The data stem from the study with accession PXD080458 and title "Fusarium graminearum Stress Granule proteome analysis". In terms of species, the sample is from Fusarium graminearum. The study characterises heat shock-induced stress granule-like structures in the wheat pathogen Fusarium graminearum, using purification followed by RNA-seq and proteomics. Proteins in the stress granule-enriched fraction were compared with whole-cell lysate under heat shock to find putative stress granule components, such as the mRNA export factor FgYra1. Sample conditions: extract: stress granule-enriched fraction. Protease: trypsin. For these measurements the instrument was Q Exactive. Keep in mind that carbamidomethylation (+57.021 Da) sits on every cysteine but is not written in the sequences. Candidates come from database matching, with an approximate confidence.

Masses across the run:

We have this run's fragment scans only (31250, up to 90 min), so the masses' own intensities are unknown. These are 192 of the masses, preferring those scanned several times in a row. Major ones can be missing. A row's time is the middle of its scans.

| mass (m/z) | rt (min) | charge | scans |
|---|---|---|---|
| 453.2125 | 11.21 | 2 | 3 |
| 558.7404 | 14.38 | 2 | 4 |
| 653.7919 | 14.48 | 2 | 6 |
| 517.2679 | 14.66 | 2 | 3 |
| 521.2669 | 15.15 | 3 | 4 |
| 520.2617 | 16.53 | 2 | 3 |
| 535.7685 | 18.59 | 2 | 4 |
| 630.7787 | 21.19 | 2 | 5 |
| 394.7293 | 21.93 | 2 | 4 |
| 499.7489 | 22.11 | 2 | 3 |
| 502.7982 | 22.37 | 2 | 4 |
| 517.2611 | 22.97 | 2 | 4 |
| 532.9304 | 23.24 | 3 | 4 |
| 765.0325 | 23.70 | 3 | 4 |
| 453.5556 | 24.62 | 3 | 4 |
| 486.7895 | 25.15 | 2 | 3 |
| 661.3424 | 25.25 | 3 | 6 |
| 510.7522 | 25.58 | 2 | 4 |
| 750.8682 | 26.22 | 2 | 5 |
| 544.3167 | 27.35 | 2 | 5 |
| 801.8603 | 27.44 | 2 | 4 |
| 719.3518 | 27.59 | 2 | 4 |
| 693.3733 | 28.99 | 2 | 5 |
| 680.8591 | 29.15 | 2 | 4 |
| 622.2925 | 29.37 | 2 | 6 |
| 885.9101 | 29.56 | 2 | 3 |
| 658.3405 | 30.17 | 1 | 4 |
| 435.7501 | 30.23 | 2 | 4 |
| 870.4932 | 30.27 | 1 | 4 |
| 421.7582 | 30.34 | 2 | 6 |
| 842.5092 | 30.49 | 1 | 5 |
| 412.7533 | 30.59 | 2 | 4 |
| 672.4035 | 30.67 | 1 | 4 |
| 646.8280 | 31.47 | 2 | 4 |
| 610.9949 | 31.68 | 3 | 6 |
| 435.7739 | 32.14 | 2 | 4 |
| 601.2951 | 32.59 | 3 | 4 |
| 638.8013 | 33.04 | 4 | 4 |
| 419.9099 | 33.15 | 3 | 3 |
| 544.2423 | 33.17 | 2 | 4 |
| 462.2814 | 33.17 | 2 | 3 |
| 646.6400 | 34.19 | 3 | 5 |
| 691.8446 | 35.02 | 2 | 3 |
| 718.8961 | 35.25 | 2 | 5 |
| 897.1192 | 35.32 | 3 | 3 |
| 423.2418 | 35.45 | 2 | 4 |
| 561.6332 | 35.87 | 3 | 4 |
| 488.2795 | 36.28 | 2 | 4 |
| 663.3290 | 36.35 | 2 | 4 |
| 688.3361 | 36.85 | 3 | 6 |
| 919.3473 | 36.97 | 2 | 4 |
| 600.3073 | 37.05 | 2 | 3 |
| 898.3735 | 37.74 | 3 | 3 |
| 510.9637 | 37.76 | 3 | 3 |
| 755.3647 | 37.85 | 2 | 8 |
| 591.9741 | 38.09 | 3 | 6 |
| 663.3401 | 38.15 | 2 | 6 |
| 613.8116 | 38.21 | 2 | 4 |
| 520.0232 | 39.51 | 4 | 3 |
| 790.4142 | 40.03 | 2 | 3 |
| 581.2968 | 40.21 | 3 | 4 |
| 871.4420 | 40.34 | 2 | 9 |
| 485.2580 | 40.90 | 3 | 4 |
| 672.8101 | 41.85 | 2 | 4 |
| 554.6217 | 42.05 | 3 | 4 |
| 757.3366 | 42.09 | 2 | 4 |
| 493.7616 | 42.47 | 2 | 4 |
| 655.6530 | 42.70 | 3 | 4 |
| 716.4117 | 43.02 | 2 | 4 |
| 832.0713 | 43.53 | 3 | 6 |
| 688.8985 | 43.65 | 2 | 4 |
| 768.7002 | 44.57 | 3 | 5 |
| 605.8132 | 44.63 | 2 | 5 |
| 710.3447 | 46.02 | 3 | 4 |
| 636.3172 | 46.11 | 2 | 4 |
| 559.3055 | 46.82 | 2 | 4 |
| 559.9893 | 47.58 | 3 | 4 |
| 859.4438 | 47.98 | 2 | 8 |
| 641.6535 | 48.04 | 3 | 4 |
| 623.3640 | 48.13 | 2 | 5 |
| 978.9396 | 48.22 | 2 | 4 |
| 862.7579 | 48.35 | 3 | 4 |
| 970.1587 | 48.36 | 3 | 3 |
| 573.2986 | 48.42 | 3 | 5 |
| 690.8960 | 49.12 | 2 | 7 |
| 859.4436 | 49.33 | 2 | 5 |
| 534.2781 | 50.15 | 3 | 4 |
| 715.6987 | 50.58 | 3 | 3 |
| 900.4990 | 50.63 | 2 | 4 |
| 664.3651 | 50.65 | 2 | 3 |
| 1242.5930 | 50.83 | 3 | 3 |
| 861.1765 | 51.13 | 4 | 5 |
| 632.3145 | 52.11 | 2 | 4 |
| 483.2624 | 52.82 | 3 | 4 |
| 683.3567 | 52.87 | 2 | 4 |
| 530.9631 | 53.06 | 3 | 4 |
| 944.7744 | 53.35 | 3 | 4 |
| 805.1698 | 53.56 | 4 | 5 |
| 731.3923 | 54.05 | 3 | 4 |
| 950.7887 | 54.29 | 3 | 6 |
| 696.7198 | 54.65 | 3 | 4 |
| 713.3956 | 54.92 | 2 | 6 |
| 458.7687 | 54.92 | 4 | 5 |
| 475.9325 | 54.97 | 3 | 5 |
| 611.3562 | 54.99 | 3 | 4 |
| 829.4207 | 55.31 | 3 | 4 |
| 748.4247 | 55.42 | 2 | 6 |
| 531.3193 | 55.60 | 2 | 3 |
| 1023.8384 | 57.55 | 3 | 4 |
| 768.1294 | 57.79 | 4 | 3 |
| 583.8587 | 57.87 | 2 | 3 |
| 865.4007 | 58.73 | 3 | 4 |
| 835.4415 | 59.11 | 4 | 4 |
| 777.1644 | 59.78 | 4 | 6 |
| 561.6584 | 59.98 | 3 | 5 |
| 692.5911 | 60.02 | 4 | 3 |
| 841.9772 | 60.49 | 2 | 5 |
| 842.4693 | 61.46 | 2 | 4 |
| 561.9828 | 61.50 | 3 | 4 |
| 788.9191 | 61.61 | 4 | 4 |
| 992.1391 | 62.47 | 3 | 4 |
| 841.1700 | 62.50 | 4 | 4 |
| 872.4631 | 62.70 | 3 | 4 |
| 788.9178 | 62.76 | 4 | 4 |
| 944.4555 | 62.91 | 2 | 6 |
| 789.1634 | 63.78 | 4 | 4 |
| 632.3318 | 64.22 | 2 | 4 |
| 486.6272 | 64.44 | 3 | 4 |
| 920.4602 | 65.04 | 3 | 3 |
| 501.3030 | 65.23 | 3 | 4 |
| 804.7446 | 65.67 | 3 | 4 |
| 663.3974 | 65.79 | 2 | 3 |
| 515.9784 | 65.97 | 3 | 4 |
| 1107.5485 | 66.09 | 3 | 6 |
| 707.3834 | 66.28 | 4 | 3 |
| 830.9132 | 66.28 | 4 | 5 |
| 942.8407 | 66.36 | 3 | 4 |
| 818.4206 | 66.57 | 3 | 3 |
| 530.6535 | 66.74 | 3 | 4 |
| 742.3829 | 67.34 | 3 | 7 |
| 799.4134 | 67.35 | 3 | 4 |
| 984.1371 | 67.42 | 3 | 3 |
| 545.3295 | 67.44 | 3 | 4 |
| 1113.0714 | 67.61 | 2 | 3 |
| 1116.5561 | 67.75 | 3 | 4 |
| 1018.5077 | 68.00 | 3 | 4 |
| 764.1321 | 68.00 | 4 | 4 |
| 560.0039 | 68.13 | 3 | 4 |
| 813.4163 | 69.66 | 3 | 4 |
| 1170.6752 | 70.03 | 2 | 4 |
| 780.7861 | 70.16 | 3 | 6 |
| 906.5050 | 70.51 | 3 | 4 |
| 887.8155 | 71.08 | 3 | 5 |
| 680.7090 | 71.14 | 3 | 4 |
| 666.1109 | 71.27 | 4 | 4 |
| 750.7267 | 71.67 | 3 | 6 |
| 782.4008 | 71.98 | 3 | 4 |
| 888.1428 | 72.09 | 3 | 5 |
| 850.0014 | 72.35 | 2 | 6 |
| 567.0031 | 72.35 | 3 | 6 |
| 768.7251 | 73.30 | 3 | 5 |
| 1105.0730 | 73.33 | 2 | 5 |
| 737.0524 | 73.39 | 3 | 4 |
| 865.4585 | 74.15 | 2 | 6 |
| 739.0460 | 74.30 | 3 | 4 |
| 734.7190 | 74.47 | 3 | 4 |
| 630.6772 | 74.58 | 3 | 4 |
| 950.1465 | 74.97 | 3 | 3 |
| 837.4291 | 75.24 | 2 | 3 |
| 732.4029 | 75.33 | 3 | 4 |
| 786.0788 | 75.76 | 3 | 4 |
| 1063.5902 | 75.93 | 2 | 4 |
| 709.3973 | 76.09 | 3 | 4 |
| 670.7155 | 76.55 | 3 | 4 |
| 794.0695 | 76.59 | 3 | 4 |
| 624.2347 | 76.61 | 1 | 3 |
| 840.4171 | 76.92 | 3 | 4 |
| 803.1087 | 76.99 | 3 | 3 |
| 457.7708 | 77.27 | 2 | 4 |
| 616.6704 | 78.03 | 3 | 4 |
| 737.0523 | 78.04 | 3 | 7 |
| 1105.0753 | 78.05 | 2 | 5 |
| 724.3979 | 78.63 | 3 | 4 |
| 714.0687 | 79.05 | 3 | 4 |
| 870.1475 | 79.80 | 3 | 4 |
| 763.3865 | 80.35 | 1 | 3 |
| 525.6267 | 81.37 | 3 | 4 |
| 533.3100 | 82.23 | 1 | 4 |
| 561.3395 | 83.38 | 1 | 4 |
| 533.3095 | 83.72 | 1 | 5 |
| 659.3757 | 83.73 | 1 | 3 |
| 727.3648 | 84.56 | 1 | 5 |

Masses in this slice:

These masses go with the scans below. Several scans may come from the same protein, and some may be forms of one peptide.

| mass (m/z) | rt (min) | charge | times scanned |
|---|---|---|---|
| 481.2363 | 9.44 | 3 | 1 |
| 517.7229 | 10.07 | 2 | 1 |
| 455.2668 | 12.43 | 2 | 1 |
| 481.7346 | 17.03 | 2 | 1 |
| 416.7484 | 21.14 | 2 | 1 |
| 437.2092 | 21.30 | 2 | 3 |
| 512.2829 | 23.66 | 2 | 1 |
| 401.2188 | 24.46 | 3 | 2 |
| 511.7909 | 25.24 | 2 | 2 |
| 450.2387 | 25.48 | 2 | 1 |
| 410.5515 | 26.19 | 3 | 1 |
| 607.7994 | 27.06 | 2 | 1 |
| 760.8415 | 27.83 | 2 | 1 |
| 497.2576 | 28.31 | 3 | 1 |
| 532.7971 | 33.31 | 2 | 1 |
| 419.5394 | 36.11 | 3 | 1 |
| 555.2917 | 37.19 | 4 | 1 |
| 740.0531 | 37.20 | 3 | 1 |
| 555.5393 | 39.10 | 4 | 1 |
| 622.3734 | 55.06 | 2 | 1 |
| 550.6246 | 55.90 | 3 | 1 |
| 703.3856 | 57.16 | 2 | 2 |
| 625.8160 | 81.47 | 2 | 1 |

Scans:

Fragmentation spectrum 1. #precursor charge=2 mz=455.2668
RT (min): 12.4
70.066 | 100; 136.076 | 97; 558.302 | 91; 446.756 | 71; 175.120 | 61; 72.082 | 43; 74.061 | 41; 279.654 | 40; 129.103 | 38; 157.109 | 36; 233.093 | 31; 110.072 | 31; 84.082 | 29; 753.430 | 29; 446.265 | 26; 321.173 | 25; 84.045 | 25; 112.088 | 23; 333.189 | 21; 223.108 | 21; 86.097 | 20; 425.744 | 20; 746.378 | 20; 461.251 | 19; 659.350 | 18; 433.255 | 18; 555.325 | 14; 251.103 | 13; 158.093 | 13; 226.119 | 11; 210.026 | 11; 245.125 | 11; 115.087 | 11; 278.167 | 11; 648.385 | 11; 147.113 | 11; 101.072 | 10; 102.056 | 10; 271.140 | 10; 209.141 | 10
Peaks accounted for: {"y1 +R": 175.120, "y5": 555.325, "y5^2": 278.167, "y7 +PT": 753.430, "b6": 648.385, "y1-18": 157.109, "y1-17": 158.093, "y2-17": 245.125, "precursor-18^2": 446.265, "precursor-17^2": 446.756, "immonium P": 70.066, "immonium V": 72.082, "immonium T": 74.061, "immonium R-17": 112.088}
Likeliest peptide: RPTPPVSR [confident]
Further peaks fit a co-eluting peptide: YSTPQGTR/2 at m/z 455.23, with b2 251.103, y3 333.189, y4 461.251, y5 558.302, y6 659.350, y7 746.378

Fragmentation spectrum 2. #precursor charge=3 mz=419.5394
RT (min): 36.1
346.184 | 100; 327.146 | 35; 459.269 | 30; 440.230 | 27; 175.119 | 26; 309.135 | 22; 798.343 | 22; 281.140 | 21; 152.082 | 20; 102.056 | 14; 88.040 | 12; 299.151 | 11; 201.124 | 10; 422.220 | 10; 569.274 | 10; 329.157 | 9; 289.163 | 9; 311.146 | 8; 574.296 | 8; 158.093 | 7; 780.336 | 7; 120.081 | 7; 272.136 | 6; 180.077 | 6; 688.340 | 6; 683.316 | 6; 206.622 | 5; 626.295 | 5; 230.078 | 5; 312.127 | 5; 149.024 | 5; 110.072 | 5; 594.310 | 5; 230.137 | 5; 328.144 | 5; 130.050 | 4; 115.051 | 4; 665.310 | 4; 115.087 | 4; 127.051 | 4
Peaks accounted for: {"y1 +R": 175.119, "y2 +N": 289.163, "y3 +G": 346.184, "y4 +L": 459.269, "y4^2": 230.137, "y5 +D": 574.296, "y7 +GG": 688.340, "b1 +[Acetyl]-H": 180.077, "b2 +F": 327.146, "b3 +I": 440.230, "b4 +E": 569.274, "b5 +G": 626.295, "b6 +G": 683.316, "b7 +D": 798.343, "y1-17": 158.093, "y2-17": 272.136, "y3-17": 329.157, "b2-18": 309.135, "b3-18": 422.220, "b6-18": 665.310, "b7-18": 780.336, "a1": 152.082, "a2": 299.151, "int GG": 115.051, "int GGD": 230.078, "immonium D": 88.040, "immonium E": 102.056, "immonium H": 110.072, "immonium F": 120.081}
Likeliest peptide: [Acetyl]-HFIEGGDLGNR [fairly confident]

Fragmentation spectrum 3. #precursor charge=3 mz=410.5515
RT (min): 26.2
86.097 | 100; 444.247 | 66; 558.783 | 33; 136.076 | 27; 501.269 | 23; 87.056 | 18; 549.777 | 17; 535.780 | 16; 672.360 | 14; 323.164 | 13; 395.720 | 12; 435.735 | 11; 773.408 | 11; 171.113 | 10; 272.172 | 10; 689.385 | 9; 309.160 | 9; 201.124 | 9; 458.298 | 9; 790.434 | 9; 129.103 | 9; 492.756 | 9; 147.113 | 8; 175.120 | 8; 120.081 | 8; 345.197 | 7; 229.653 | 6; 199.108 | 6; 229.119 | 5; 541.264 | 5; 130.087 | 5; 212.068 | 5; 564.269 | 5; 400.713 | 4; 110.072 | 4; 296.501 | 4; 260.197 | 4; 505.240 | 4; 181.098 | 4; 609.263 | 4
Peaks accounted for: {"y1 +R": 175.120, "y2 +P": 272.172, "y6": 689.385, "y6^2": 345.197, "y7 +T": 790.434, "y7^2": 395.720, "y8^2 +P": 444.247, "y8^3": 296.501, "y9^2 +N": 501.269, "y10^2 +S[Formyl]": 558.783, "b2 +LS[Formyl]": 229.119, "b5 +NPT": 541.264, "y6-17": 672.360, "y7-17": 773.408, "y8-17^2": 435.735, "y9-17^2": 492.756, "y10-18^2": 549.777, "a2": 201.124, "int PT-28": 171.113, "int PT-18": 181.098, "int PT": 199.108, "immonium L/I": 86.097, "immonium N": 87.056, "immonium F": 120.081}
Likeliest peptide: LS[Formyl]NPTGGFRPR [fairly confident]

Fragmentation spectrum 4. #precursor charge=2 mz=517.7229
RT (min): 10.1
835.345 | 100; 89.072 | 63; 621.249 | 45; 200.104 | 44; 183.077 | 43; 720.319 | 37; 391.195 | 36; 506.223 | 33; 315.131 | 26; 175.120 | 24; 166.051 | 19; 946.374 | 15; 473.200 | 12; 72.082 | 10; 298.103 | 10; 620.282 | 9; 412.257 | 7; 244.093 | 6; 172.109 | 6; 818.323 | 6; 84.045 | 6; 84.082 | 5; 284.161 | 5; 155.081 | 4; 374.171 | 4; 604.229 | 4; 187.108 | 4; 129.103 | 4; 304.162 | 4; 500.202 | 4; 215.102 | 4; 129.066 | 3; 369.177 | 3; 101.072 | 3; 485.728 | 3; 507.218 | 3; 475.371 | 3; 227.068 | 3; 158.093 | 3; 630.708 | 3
Peaks accounted for: {"y1 +R": 175.120, "y2 +E": 304.162, "y3 +S": 391.195, "y4 +D": 506.223, "y5 +D": 621.249, "y6 +V": 720.319, "y7 +D": 835.345, "b2 +AQ": 200.104, "b3 +D": 315.131, "y1-17": 158.093, "y3-17": 374.171, "y5-17": 604.229, "y7-17": 818.323, "y8-17": 946.374, "y8-18^2": 473.200, "b2-17": 183.077, "b3-17": 298.103, "a2": 172.109, "int DV-28": 187.108, "int DV": 215.102, "int QD": 244.093, "immonium V": 72.082, "immonium E-18": 84.045, "immonium Q": 101.072}
Likeliest peptide: AQDVDDSER [confident]

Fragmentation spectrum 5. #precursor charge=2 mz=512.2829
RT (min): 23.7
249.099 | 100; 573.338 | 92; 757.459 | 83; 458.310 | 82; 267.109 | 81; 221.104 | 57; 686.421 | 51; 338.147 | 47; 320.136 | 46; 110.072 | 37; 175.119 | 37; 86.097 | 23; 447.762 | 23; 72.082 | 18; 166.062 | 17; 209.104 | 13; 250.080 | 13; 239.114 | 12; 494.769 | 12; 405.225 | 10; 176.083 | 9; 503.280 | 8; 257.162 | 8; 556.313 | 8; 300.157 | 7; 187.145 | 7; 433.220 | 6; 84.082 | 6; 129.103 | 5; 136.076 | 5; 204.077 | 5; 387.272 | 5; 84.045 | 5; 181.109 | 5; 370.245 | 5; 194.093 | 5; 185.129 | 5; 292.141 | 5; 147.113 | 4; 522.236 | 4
Peaks accounted for: {"y1 +R": 175.119, "y3 +LV": 387.272, "y4 +A": 458.310, "y5 +N[Deamidated]": 573.338, "y6 +I": 686.421, "y7 +A": 757.459, "y8^2 +H": 447.762, "b2 +EH": 267.109, "b3 +A": 338.147, "y2-17": 257.162, "y3-17": 370.245, "y5-17": 556.313, "b2-18": 249.099, "b3-18": 320.136, "b4-18": 433.220, "a2": 239.114, "precursor-18^2": 503.280, "int HA-28": 181.109, "int AI": 185.129, "int HA": 209.104, "int AIN[Deamidated]": 300.157, "immonium V": 72.082, "immonium E-18": 84.045, "immonium L/I": 86.097, "immonium H": 110.072}
Likeliest peptide: EHAIN[Deamidated]ALVR [confident]

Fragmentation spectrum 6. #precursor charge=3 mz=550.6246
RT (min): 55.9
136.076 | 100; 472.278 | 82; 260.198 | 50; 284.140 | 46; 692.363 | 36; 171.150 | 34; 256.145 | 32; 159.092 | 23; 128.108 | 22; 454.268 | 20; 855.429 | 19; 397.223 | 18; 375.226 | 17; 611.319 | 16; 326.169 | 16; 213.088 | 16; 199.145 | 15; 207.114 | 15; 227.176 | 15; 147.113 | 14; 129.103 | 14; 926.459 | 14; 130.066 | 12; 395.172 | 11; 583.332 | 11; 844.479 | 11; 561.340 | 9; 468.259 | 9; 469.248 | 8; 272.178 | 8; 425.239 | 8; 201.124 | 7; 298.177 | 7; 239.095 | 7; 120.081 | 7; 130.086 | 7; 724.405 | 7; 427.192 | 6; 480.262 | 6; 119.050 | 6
Peaks accounted for: -
Likeliest peptide: unknown

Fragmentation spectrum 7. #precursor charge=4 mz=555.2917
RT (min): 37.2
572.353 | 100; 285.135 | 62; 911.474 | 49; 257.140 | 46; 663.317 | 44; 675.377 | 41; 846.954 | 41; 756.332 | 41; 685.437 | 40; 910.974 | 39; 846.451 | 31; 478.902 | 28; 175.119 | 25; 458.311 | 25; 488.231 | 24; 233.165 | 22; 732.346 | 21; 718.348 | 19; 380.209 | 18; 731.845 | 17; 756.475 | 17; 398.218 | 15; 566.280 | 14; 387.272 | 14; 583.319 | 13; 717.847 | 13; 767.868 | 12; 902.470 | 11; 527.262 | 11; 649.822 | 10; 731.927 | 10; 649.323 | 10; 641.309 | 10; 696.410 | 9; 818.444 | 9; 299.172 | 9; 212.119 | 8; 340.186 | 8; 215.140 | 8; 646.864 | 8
Relative to scan 5, this peptide measures about 1194.59 Da heavier. Recurring here: scan 5's y1, y3 and y4.
Peaks accounted for: {"y1 +R": 175.119, "y3 +LV": 387.272, "y4 +A": 458.311, "y5 +N": 572.353, "y6 +I": 685.437, "y7 +A": 756.475, "y11^2": 646.864, "y12^2 +G": 675.377, "y16^2": 846.451, "y17^2 +E": 910.974, "b2 +HF": 285.135, "b3 +I": 398.218, "b4 +E": 527.262, "b6 +GG": 641.309, "b7 +D": 756.332, "b12^2": 663.317, "b13^2 +H": 731.845, "b13^3": 488.231, "b3-18": 380.209, "a2": 257.140, "int AIN": 299.172, "b13^2 isotope": 732.346, "y16^2 isotope": 846.954, "y17^2 isotope": 911.474}
Likeliest peptide: HFIEGGDLGNREHAINALVR [confident]

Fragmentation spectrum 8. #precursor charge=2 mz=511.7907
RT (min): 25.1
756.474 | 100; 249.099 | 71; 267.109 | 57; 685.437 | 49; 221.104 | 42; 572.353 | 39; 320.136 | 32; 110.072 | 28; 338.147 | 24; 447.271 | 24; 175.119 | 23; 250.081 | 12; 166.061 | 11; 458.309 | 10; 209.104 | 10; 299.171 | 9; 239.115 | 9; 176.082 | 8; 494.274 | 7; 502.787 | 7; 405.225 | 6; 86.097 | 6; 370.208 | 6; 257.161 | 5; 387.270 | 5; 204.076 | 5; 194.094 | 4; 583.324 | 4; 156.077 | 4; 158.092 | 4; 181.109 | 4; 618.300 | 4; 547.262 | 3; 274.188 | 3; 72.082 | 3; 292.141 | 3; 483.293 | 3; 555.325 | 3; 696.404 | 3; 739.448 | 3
Relative to scan 5, this peptide measures about 0.98 Da lighter. Shared peaks include that scan's b2, b3, y1, y3 and y4. Shifted by that mass, divided by the ion's charge: scan 5's y5 to 572.353, y6 to 685.437, y7 to 756.474, y8^2 to 447.271.
Peaks accounted for: {"y1 +R": 175.119, "y2 +V": 274.188, "y3 +L": 387.270, "y4 +A": 458.309, "y5 +N": 572.353, "y6 +I": 685.437, "y7 +A": 756.474, "y8^2 +H": 447.271, "b2 +EH": 267.109, "b3 +A": 338.147, "y1-17": 158.092, "y2-17": 257.161, "y5-17": 555.325, "y7-17": 739.448, "b2-18": 249.099, "b3-18": 320.136, "b5-18": 547.262, "b6-18": 618.300, "a2": 239.115, "precursor-18^2": 502.787, "int HA-28": 181.109, "int HA": 209.104, "int AIN": 299.171, "int AINA": 370.208, "immonium V": 72.082, "immonium L/I": 86.097, "immonium H": 110.072}
Likeliest peptide: EHAINALVR [confident]

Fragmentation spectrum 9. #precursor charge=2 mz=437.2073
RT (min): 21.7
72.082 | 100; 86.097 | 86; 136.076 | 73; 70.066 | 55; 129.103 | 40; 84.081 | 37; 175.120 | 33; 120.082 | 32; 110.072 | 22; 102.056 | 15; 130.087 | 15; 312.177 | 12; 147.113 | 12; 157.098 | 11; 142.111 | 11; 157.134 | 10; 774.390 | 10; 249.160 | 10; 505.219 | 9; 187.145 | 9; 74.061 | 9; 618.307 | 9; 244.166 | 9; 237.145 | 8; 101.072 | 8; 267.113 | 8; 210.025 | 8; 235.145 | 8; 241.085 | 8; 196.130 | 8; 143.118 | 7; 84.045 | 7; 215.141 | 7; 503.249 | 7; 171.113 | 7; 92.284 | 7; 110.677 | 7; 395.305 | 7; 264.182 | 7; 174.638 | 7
Peaks accounted for: -
Likeliest peptide: no peptide assigned

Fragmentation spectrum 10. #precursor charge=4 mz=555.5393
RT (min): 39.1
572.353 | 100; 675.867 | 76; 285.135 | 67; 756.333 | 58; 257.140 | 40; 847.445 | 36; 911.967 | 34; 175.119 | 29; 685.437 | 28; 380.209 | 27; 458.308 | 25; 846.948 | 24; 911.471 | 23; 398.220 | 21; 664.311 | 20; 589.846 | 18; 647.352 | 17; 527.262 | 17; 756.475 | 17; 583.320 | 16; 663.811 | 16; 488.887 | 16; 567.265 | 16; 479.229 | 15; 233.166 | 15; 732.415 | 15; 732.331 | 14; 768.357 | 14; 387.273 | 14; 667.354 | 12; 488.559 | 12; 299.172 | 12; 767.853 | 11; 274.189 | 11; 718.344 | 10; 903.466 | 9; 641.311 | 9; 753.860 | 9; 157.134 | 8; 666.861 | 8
Relative to scan 7, this peptide measures about 0.99 Da heavier. Recurring here: scan 7's b6, b7, y1, y3, y4, y5, y6 and y7. Shifted by that mass, divided by the ion's charge: that scan's b12^2 to 663.811, b13^2 to 732.331, b13^3 to 488.559, y11^2 to 647.352, y12^2 to 675.867.
Peaks accounted for: {"y1 +R": 175.119, "y2 +V": 274.189, "y3 +L": 387.273, "y4 +A": 458.308, "y5 +N": 572.353, "y6 +I": 685.437, "y7 +A": 756.475, "y10^2 +REH": 589.846, "y11^2 +N[Deamidated]": 647.352, "y12^2 +G": 675.867, "y13^2 +L": 732.415, "y16^2 +GGD": 846.948, "y17^2 +E": 911.471, "b2 +HF": 285.135, "b3 +I": 398.220, "b4 +E": 527.262, "b6 +GG": 641.311, "b7 +D": 756.333, "b12^2": 663.811, "b13^2 +H": 732.331, "b13^3": 488.559, "b14^2 +A": 767.853, "y12-18^2": 666.861, "y12-17^2": 667.354, "b3-18": 380.209, "a2": 257.140, "int AIN": 299.172, "b12^2 isotope": 664.311, "b14^2 isotope": 768.357, "y16^2 isotope": 847.445, "y17^2 isotope": 911.967}
Likeliest peptide: HFIEGGDLGN[Deamidated]REHAINALVR [confident]

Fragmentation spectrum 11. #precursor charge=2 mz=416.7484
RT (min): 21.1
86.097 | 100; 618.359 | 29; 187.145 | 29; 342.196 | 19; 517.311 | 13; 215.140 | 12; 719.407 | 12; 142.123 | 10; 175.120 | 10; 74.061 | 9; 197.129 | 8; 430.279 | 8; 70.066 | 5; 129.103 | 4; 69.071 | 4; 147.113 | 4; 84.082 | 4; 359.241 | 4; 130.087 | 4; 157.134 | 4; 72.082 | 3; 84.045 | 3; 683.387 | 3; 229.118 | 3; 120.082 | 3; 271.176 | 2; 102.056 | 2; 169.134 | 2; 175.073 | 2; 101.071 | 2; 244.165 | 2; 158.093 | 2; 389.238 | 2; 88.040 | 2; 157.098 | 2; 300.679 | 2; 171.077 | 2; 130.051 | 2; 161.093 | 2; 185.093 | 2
Peaks accounted for: {"y1 +R": 175.120, "y3 +AL": 359.241, "y4 +A": 430.279, "y5 +S": 517.311, "y6 +T": 618.359, "y7 +T": 719.407, "b2 +IT": 215.140, "y1-17": 158.093, "y2-17": 271.176, "y6-18^2": 300.679, "b2-18": 197.129, "a2": 187.145, "immonium T": 74.061, "immonium L/I": 86.097}
Likeliest peptide: ITTSAALR [confident]

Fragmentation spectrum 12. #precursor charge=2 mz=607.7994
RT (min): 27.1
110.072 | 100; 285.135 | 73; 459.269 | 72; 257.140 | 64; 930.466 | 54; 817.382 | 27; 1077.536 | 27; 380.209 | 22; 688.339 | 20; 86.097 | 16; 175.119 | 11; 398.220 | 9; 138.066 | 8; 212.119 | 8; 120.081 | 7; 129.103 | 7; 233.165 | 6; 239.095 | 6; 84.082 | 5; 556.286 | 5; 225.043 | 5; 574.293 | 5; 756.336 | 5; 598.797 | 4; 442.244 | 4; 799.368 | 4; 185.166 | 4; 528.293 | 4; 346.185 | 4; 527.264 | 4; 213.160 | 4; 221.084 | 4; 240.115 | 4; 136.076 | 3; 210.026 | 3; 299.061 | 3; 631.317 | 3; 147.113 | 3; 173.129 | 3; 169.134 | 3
Relative to scan 2, the neutral mass is about 42.01 Da lighter. Recurring here: scan 2's y1, y3, y4, y5 and y7. Moved by the same mass: that scan's b2 to 285.135, b3 to 398.220, b4 to 527.264, b7 to 756.336.
Peaks accounted for: {"y1 +R": 175.119, "y3 +GN": 346.185, "y4 +L": 459.269, "y5 +D": 574.293, "y6 +G": 631.317, "y7 +G": 688.339, "y8 +E": 817.382, "y9 +I": 930.466, "y10 +F": 1077.536, "b2 +HF": 285.135, "b3 +I": 398.220, "b4 +E": 527.264, "b7 +GGD": 756.336, "y4-17": 442.244, "y5-18": 556.286, "y8-18": 799.368, "b3-18": 380.209, "a2": 257.140, "precursor-18^2": 598.797, "immonium L/I": 86.097, "immonium H": 110.072, "immonium F": 120.081}
Likeliest peptide: HFIEGGDLGNR [confident]

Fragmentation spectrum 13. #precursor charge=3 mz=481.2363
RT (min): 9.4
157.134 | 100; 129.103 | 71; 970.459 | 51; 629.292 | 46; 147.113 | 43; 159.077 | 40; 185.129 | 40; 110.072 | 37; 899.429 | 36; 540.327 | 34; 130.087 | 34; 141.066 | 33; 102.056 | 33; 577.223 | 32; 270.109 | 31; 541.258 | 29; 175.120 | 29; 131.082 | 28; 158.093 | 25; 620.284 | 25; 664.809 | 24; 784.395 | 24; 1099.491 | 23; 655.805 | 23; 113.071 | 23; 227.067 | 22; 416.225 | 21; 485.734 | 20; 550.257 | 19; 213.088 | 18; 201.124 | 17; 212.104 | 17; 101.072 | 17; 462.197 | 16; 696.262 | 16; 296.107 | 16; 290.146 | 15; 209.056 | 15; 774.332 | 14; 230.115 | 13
Peaks accounted for: {"y1 +K": 147.113, "y4 +HQK": 540.327, "y6 +ED": 784.395, "y7 +D": 899.429, "y8 +A": 970.459, "y8^2": 485.734, "y9^2 +E": 550.257, "y11^2 +GT": 629.292, "y12^2 +A": 664.809, "b2 +LA": 185.129, "y1-18": 129.103, "y1-17": 130.087, "y11-18^2": 620.284, "y12-18^2": 655.805, "a2": 157.134, "int GT-28": 131.082, "int GT-18": 141.066, "int GT": 159.077, "int AGT-18": 212.104, "int AGT": 230.115, "immonium Q": 101.072, "immonium E": 102.056, "immonium H": 110.072}
Likeliest peptide: LAGTEADEDHQKK [confident]

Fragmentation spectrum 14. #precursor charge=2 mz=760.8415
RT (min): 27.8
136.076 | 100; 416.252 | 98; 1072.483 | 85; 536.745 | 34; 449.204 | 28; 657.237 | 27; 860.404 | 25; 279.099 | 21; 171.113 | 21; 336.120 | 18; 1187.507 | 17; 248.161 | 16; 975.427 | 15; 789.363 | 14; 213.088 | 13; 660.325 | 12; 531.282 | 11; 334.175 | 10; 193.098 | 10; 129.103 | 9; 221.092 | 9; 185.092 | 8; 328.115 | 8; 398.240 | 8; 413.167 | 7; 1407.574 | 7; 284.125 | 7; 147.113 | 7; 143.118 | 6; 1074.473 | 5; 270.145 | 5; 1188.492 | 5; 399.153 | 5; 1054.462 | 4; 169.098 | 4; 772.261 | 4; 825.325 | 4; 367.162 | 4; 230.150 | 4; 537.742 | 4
Peaks accounted for: {"y1 +K": 147.113, "y2 +T": 248.161, "y4 +PA": 416.252, "y5 +D": 531.282, "y6 +E": 660.325, "y7 +E": 789.363, "y8 +A": 860.404, "y9 +D": 975.427, "y10 +P": 1072.483, "y10^2": 536.745, "y11 +D": 1187.507, "b2 +LG": 171.113, "b3 +Y": 334.175, "b4 +D": 449.204, "y1-18": 129.103, "y2-18": 230.150, "y4-18": 398.240, "y10-18": 1054.462, "a2": 143.118, "int PA": 169.098, "int DP-28": 185.092, "int GY-28": 193.098, "int DP": 213.088, "int GY": 221.092, "int PAT": 270.145, "int YD": 279.099, "int PDA": 284.125, "int DPD": 328.115, "int GYD": 336.120, "int DPDA": 399.153, "int PDAE": 413.167, "int PDAEED": 657.237, "immonium Y": 136.076}
Likeliest peptide: LGYDPDAEEDPATK [confident]

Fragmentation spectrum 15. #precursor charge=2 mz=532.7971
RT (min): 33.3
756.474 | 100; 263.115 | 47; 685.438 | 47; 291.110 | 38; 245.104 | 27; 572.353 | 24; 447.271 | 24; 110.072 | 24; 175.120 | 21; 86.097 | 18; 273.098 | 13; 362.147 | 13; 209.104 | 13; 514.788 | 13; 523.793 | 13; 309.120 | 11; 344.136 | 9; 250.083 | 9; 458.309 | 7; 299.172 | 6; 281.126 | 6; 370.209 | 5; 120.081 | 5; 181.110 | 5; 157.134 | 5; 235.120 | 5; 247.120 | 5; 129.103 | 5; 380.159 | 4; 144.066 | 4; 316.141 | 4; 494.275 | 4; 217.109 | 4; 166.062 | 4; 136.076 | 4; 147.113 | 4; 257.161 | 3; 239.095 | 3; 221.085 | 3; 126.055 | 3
Compared with scan 8, this peptide measures about 42.01 Da heavier. Shared peaks include scan 8's y1, y4, y5, y6, y7 and y8^2. Moved by the same mass: scan 8's b2 to 309.120, b3 to 380.159.
Peaks accounted for: {"y1 +R": 175.120, "y4 +ALV": 458.309, "y5 +N": 572.353, "y6 +I": 685.438, "y7 +A": 756.474, "y8^2 +H": 447.271, "b2 +[Acetyl]-EH": 309.120, "b3 +A": 380.159, "y2-17": 257.161, "b2-18": 291.110, "b3-18": 362.147, "a1": 144.066, "a2": 281.126, "precursor-18^2": 523.793, "int HA-28": 181.110, "int HA": 209.104, "int AIN": 299.172, "int AINA": 370.209, "immonium L/I": 86.097, "immonium H": 110.072}
Likeliest peptide: [Acetyl]-EHAINALVR [leaning]

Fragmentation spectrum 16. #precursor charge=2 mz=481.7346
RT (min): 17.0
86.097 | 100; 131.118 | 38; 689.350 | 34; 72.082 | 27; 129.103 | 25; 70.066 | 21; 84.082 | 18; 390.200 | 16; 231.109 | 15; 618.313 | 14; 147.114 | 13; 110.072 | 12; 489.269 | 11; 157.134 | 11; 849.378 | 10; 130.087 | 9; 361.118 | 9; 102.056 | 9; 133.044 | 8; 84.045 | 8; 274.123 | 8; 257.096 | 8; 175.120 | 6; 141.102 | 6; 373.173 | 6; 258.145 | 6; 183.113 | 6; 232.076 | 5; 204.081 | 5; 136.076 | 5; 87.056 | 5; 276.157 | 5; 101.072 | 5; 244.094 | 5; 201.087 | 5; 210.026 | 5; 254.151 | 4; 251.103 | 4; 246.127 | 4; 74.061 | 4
Peaks accounted for: {"y1 +K": 147.114, "y2 +E": 276.157, "y3 +N": 390.200, "y4 +V": 489.269, "y5 +E": 618.313, "y6 +A": 689.350, "y7 +C": 849.378, "b2 +LC": 274.123, "y1-18": 129.103, "y1-17": 130.087, "y2-18": 258.145, "y3-17": 373.173, "a2": 246.127, "int AE": 201.087, "int CA-28": 204.081, "int CA": 232.076, "int NE": 244.094, "int CAE": 361.118, "immonium V": 72.082, "immonium E-18": 84.045, "immonium K-17": 84.082, "immonium L/I": 86.097, "immonium N": 87.056, "immonium E": 102.056, "immonium C(cam)": 133.044}
Likeliest peptide: LCAEVNEK [confident]

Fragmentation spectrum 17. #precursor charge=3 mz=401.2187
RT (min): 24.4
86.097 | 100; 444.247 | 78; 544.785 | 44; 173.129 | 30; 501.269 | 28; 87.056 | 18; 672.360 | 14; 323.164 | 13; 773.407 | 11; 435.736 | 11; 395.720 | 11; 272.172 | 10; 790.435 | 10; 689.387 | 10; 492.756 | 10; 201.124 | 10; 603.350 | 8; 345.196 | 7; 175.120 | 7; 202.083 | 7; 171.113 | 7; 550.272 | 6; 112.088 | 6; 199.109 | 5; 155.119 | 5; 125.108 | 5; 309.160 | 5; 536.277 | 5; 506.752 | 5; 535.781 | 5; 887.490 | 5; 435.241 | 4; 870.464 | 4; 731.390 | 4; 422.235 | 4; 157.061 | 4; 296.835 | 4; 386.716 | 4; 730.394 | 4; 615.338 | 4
Against scan 3, the neutral mass is about 28.00 Da lighter. Shared peaks include scan 3's y1, y2, y6, y6^2, y7, y7^2, y8^2 and y9^2. Shifted by that mass, divided by the ion's charge: that scan's b2 to 201.124, y10^2 to 544.785.
Peaks accounted for: {"y1 +R": 175.120, "y2 +P": 272.172, "y6": 689.387, "y6^2": 345.196, "y7 +T": 790.435, "y7^2": 395.720, "y8 +P": 887.490, "y8^2": 444.247, "y9^2 +N": 501.269, "y10^2 +S": 544.785, "b2 +LS": 201.124, "y5-17": 615.338, "y6-17": 672.360, "y7-17": 773.407, "y7-18^2": 386.716, "y8-17": 870.464, "y8-18^2": 435.241, "y8-17^2": 435.736, "y9-17^2": 492.756, "y10-18^2": 535.781, "y10-17^2": 536.277, "a2": 173.129, "int PT-28": 171.113, "int PT": 199.109, "int SN": 202.083, "immonium L/I": 86.097, "immonium N": 87.056, "immonium R-17": 112.088}
Likeliest peptide: LSNPTGGFRPR [confident]

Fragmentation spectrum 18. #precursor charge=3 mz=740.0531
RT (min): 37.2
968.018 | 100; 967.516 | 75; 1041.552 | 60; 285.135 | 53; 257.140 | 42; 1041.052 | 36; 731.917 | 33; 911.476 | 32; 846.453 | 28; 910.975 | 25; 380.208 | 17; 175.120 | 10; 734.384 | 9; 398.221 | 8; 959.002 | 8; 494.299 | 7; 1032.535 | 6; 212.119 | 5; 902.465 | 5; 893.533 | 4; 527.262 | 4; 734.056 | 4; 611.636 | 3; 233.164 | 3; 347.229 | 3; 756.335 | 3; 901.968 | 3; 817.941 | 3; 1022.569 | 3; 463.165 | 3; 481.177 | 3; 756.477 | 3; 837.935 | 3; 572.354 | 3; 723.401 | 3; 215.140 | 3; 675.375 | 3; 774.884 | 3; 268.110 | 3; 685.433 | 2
Same neutral mass as scan 7, in a different charge state and at about the same time. Recurring here: that scan's b7, y1, y5, y6, y7, y12^2, y16^2 and y17^2.
Peaks accounted for: {"y1 +R": 175.120, "y5": 572.354, "y6 +I": 685.433, "y7 +A": 756.477, "y8 +H": 893.533, "y9 +E": 1022.569, "y12^2 +GNR": 675.375, "y13^2 +L": 731.917, "y15^2 +GD": 817.941, "y16^2 +G": 846.453, "y17^2 +E": 910.975, "y18^2 +I": 967.516, "y19^2 +F": 1041.052, "b2 +HF": 285.135, "b3 +I": 398.221, "b4 +E": 527.262, "b7 +GGD": 756.335, "y13-17^2": 723.401, "y16-17^2": 837.935, "y17-18^2": 901.968, "y17-17^2": 902.465, "y18-17^2": 959.002, "y19-17^2": 1032.535, "b3-18": 380.208, "a2": 257.140, "precursor-18^3": 734.056, "precursor-17^3": 734.384, "y17^2 isotope": 911.476, "y18^2 isotope": 968.018, "y19^2 isotope": 1041.552}
Likeliest peptide: HFIEGGDLGNREHAINALVR [confident]

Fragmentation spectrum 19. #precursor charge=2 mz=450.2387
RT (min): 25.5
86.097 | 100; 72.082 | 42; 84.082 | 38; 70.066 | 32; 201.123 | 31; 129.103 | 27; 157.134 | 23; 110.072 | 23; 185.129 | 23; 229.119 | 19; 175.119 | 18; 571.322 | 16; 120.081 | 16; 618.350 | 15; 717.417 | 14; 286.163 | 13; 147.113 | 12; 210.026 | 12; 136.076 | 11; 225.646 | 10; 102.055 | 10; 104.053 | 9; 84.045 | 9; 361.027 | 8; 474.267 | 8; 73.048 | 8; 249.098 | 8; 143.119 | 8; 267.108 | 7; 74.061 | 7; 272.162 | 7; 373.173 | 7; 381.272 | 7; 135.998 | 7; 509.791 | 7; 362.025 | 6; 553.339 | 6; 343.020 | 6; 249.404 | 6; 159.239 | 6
Peaks accounted for: -
Likeliest peptide: no peptide assigned

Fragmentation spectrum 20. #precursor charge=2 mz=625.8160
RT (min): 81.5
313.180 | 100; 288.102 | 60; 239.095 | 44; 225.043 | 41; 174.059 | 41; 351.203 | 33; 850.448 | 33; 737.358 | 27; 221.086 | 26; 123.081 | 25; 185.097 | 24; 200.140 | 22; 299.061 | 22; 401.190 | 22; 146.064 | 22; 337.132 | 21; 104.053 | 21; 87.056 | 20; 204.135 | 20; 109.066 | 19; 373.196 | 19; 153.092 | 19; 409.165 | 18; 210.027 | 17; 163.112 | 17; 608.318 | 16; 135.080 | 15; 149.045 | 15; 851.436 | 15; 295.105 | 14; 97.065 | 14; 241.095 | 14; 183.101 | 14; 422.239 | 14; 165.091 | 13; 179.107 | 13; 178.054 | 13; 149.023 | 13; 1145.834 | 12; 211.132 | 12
Peaks accounted for: {"y2 +GK": 204.135, "y3 +F": 351.203, "y4 +A": 422.239, "y5 +W": 608.318, "y6 +E": 737.358, "y7 +L": 850.448, "b1 +[Acetyl]-M": 174.059, "b2 +N": 288.102, "b3 +I": 401.190, "a1": 146.064, "a3": 373.196, "immonium N": 87.056, "immonium M": 104.053}
Likeliest peptide: [Acetyl]-MNILEWAFGK [confident]

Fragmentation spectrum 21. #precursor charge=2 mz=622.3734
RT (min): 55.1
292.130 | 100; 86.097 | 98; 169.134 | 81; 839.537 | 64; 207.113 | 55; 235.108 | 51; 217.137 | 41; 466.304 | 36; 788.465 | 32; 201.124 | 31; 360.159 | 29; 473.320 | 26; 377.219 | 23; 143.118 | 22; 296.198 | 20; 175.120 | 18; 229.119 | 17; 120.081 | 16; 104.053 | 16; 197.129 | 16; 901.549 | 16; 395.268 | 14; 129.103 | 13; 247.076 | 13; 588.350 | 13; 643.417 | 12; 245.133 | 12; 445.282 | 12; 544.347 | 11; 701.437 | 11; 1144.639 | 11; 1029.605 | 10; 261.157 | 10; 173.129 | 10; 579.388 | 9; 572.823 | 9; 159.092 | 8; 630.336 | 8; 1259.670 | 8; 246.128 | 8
Peaks accounted for: {"y2 +NK": 261.157, "y4 +AI": 445.282, "y5 +V": 544.347, "y6 +V": 643.417, "y8 +PV": 839.537, "b2 +SF": 235.108, "b3 +G": 292.130, "y1-18": 129.103, "a2": 207.113, "int PV-28": 169.134, "int PV": 197.129, "int PVV": 296.198, "int PVVV": 395.268, "int PVVVA": 466.304, "int PVVVAI": 579.388, "immonium L/I": 86.097, "immonium F": 120.081}
Likeliest peptide: SFGIPVVVAINK [confident]
Further peaks fit a co-eluting peptide: LMDLMDNGALSLDGLKR/3 at m/z 621.32, with y1 175.120, b2 245.133, b3 360.159, y4 473.320, y5 588.350, y6 701.437, y7 788.465, y8 901.549, y10 1029.605

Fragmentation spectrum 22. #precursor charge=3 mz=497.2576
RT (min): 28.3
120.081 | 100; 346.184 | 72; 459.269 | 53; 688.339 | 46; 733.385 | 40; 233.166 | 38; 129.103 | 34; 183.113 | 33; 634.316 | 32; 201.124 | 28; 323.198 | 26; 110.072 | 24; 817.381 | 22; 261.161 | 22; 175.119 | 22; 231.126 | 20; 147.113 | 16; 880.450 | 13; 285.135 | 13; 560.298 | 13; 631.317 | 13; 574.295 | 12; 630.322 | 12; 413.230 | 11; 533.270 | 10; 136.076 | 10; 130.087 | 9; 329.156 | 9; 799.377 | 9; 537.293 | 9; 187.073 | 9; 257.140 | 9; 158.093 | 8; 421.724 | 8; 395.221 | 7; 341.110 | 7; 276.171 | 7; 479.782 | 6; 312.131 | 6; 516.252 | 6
Against scan 12, this peptide measures about 275.17 Da heavier. Shared peaks include that scan's y1, y3, y4, y5, y6, y7 and y8. Shifted by that mass: that scan's b2 to 560.298 (b4 here).
Peaks accounted for: {"y1 +R": 175.119, "y3 +GN": 346.184, "y4 +L": 459.269, "y5 +D": 574.295, "y6 +G": 631.317, "y7 +G": 688.339, "y8 +E": 817.381, "b2 +FK": 276.171, "b3 +H": 413.230, "b4 +F": 560.298, "b9^2": 516.252, "y1-17": 158.093, "y3-17": 329.156, "y8-18": 799.377, "b3-18": 395.221, "int EG": 187.073, "int FI-28": 233.166, "int HF-28": 257.140, "int FI": 261.161, "int HF": 285.135, "immonium H": 110.072, "immonium F": 120.081}
Likeliest peptide: FKHFIEGGDLGNR [confident]

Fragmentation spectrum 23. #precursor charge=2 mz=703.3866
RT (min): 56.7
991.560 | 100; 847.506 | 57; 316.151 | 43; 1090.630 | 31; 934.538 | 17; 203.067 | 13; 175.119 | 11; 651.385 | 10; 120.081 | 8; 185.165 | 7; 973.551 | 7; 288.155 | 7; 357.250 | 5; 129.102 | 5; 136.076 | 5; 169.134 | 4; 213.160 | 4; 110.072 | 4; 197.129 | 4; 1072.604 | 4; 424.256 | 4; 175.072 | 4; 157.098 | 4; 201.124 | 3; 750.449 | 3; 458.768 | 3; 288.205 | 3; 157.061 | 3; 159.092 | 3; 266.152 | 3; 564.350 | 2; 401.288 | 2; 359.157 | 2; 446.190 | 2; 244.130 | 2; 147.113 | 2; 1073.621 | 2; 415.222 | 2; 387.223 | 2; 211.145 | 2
Peaks accounted for: {"y1 +R": 175.119, "y2 +L": 288.205, "y3 +L": 401.288, "y4 +Y": 564.350, "y5 +S": 651.385, "y6 +V": 750.449, "y7 +P": 847.506, "y7^2": 424.256, "y8 +S": 934.538, "y9 +G": 991.560, "y10 +V": 1090.630, "b2 +SD": 203.067, "b3 +I": 316.151, "b4 +V": 415.222, "y8-18^2": 458.768, "y9-18": 973.551, "a2": 175.072, "a3": 288.155, "a4": 387.223, "int VG-28": 129.102, "int VG": 157.098, "int PV-28": 169.134, "int IV-28": 185.165, "int PV": 197.129, "int IV": 213.160, "int VGS": 244.130, "immonium Y": 136.076}
Likeliest peptide: SDIVGSPVSYLLR [confident]

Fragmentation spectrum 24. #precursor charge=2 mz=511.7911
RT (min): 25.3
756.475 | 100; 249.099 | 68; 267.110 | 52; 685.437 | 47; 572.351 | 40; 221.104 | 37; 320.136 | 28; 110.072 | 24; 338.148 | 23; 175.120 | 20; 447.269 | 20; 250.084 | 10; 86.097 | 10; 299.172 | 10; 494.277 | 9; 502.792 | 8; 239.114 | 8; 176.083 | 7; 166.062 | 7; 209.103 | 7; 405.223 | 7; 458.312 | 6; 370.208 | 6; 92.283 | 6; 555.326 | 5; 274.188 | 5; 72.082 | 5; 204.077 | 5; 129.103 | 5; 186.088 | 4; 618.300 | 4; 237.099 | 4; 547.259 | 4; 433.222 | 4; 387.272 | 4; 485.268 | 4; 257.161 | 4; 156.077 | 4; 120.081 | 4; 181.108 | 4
Same precursor as scan 8 and at about the same time. Shared peaks include that scan's y1, y2, y3, y4, y5, y6, y7 and y8^2.
Peaks accounted for: {"y1 +R": 175.120, "y2 +V": 274.188, "y3 +L": 387.272, "y4 +A": 458.312, "y5 +N": 572.351, "y6 +I": 685.437, "y7 +A": 756.475, "y8^2 +H": 447.269, "b2 +EH": 267.110, "b3 +A": 338.148, "y2-17": 257.161, "y5-17": 555.326, "b2-18": 249.099, "b3-18": 320.136, "b4-18": 433.222, "b5-18": 547.259, "b6-18": 618.300, "a2": 239.114, "precursor-18^2": 502.792, "int HA-28": 181.108, "int NA": 186.088, "int HA": 209.103, "int AIN": 299.172, "int AINA": 370.208, "immonium V": 72.082, "immonium L/I": 86.097, "immonium H": 110.072}
Likeliest peptide: EHAINALVR [confident]

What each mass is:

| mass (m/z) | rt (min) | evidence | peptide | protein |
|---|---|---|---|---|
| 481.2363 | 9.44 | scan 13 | LAGTEADEDHQKK | C-1-tetrahydrofolate synthase, cytoplasmic (A0A4U9EKP3) |
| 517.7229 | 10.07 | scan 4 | AQDVDDSER | Arf-GAP domain-containing protein (A0A2H3FIB1) |
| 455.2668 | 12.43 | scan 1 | RPTPPVSR | Arf-GAP domain-containing protein (A0A2H3FIB1) |
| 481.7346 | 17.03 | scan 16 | LCAEVNEK | C-1-tetrahydrofolate synthase, cytoplasmic (A0A4U9EKP3) |
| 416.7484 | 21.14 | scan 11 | ITTSAALR | Arf-GAP domain-containing protein (A0A2H3FIB1) |
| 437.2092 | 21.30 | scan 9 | unlabelled | - |
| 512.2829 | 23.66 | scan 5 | EHAIN[Deamidated]ALVR | 60S ribosomal protein L7 (A0A4E9EIP7) |
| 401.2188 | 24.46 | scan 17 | LSNPTGGFRPR | 60S ribosomal protein L7 (A0A4E9EIP7) |
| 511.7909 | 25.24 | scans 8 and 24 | EHAINALVR | 60S ribosomal protein L7 (A0A4E9EIP7) |
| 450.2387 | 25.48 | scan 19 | unlabelled | - |
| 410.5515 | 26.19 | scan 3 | LS[Formyl]NPTGGFRPR | 60S ribosomal protein L7 (A0A4E9EIP7) |
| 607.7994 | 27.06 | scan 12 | HFIEGGDLGNR | 60S ribosomal protein L7 (A0A4E9EIP7) |
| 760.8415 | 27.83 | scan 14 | LGYDPDAEEDPATK | Arf-GAP domain-containing protein (A0A2H3FIB1) |
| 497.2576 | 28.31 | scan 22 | FKHFIEGGDLGNR | 60S ribosomal protein L7 (A0A4E9EIP7) |
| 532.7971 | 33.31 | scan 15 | [Acetyl]-EHAINALVR (uncertain) | 60S ribosomal protein L7 (A0A4E9EIP7), if the peptide is right |
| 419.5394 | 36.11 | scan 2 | [Acetyl]-HFIEGGDLGNR | 60S ribosomal protein L7 (A0A4E9EIP7) |
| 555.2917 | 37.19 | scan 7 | HFIEGGDLGNREHAINALVR | 60S ribosomal protein L7 (A0A4E9EIP7) |
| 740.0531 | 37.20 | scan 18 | HFIEGGDLGNREHAINALVR | 60S ribosomal protein L7 (A0A4E9EIP7) |
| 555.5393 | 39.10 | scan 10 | HFIEGGDLGN[Deamidated]REHAINALVR | 60S ribosomal protein L7 (A0A4E9EIP7) |
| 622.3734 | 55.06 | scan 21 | SFGIPVVVAINK | C-1-tetrahydrofolate synthase, cytoplasmic (A0A4U9EKP3) |
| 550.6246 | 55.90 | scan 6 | unlabelled | - |
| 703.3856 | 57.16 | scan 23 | SDIVGSPVSYLLR | C-1-tetrahydrofolate synthase, cytoplasmic (A0A4U9EKP3) |
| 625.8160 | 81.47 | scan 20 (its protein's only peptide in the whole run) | [Acetyl]-MNILEWAFGK | Uncharacterized protein (A0A2H3GEG1) (rests on one peptide) |

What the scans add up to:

- Scans 1, 4, 11 and 14: 4 peptides of Arf-GAP domain-containing protein (FUG_LOCUS511606, A0A2H3FIB1, Gibberella zeae). These scans cover residues 168-175, 219-226, 277-290 and 364-372 of its 479 residues.
- Scans 2, 3, 5, 7, 8, 10, 12, 17, 18, 22 and 24: 5 peptides of 60S ribosomal protein L7 (FUG_LOCUS477604, A0A4E9EIP7, Gibberella zeae). These scans cover residues 254-264 and 266-287 of its 290 residues. Scan 15 may belong here too.
- Scans 13, 16, 21 and 23: 4 peptides of C-1-tetrahydrofolate synthase, cytoplasmic (FUG_LOCUS35022, A0A4U9EKP3, Gibberella zeae). These scans cover residues 19-26, 171-183, 653-665 and 751-762 of its 939 residues.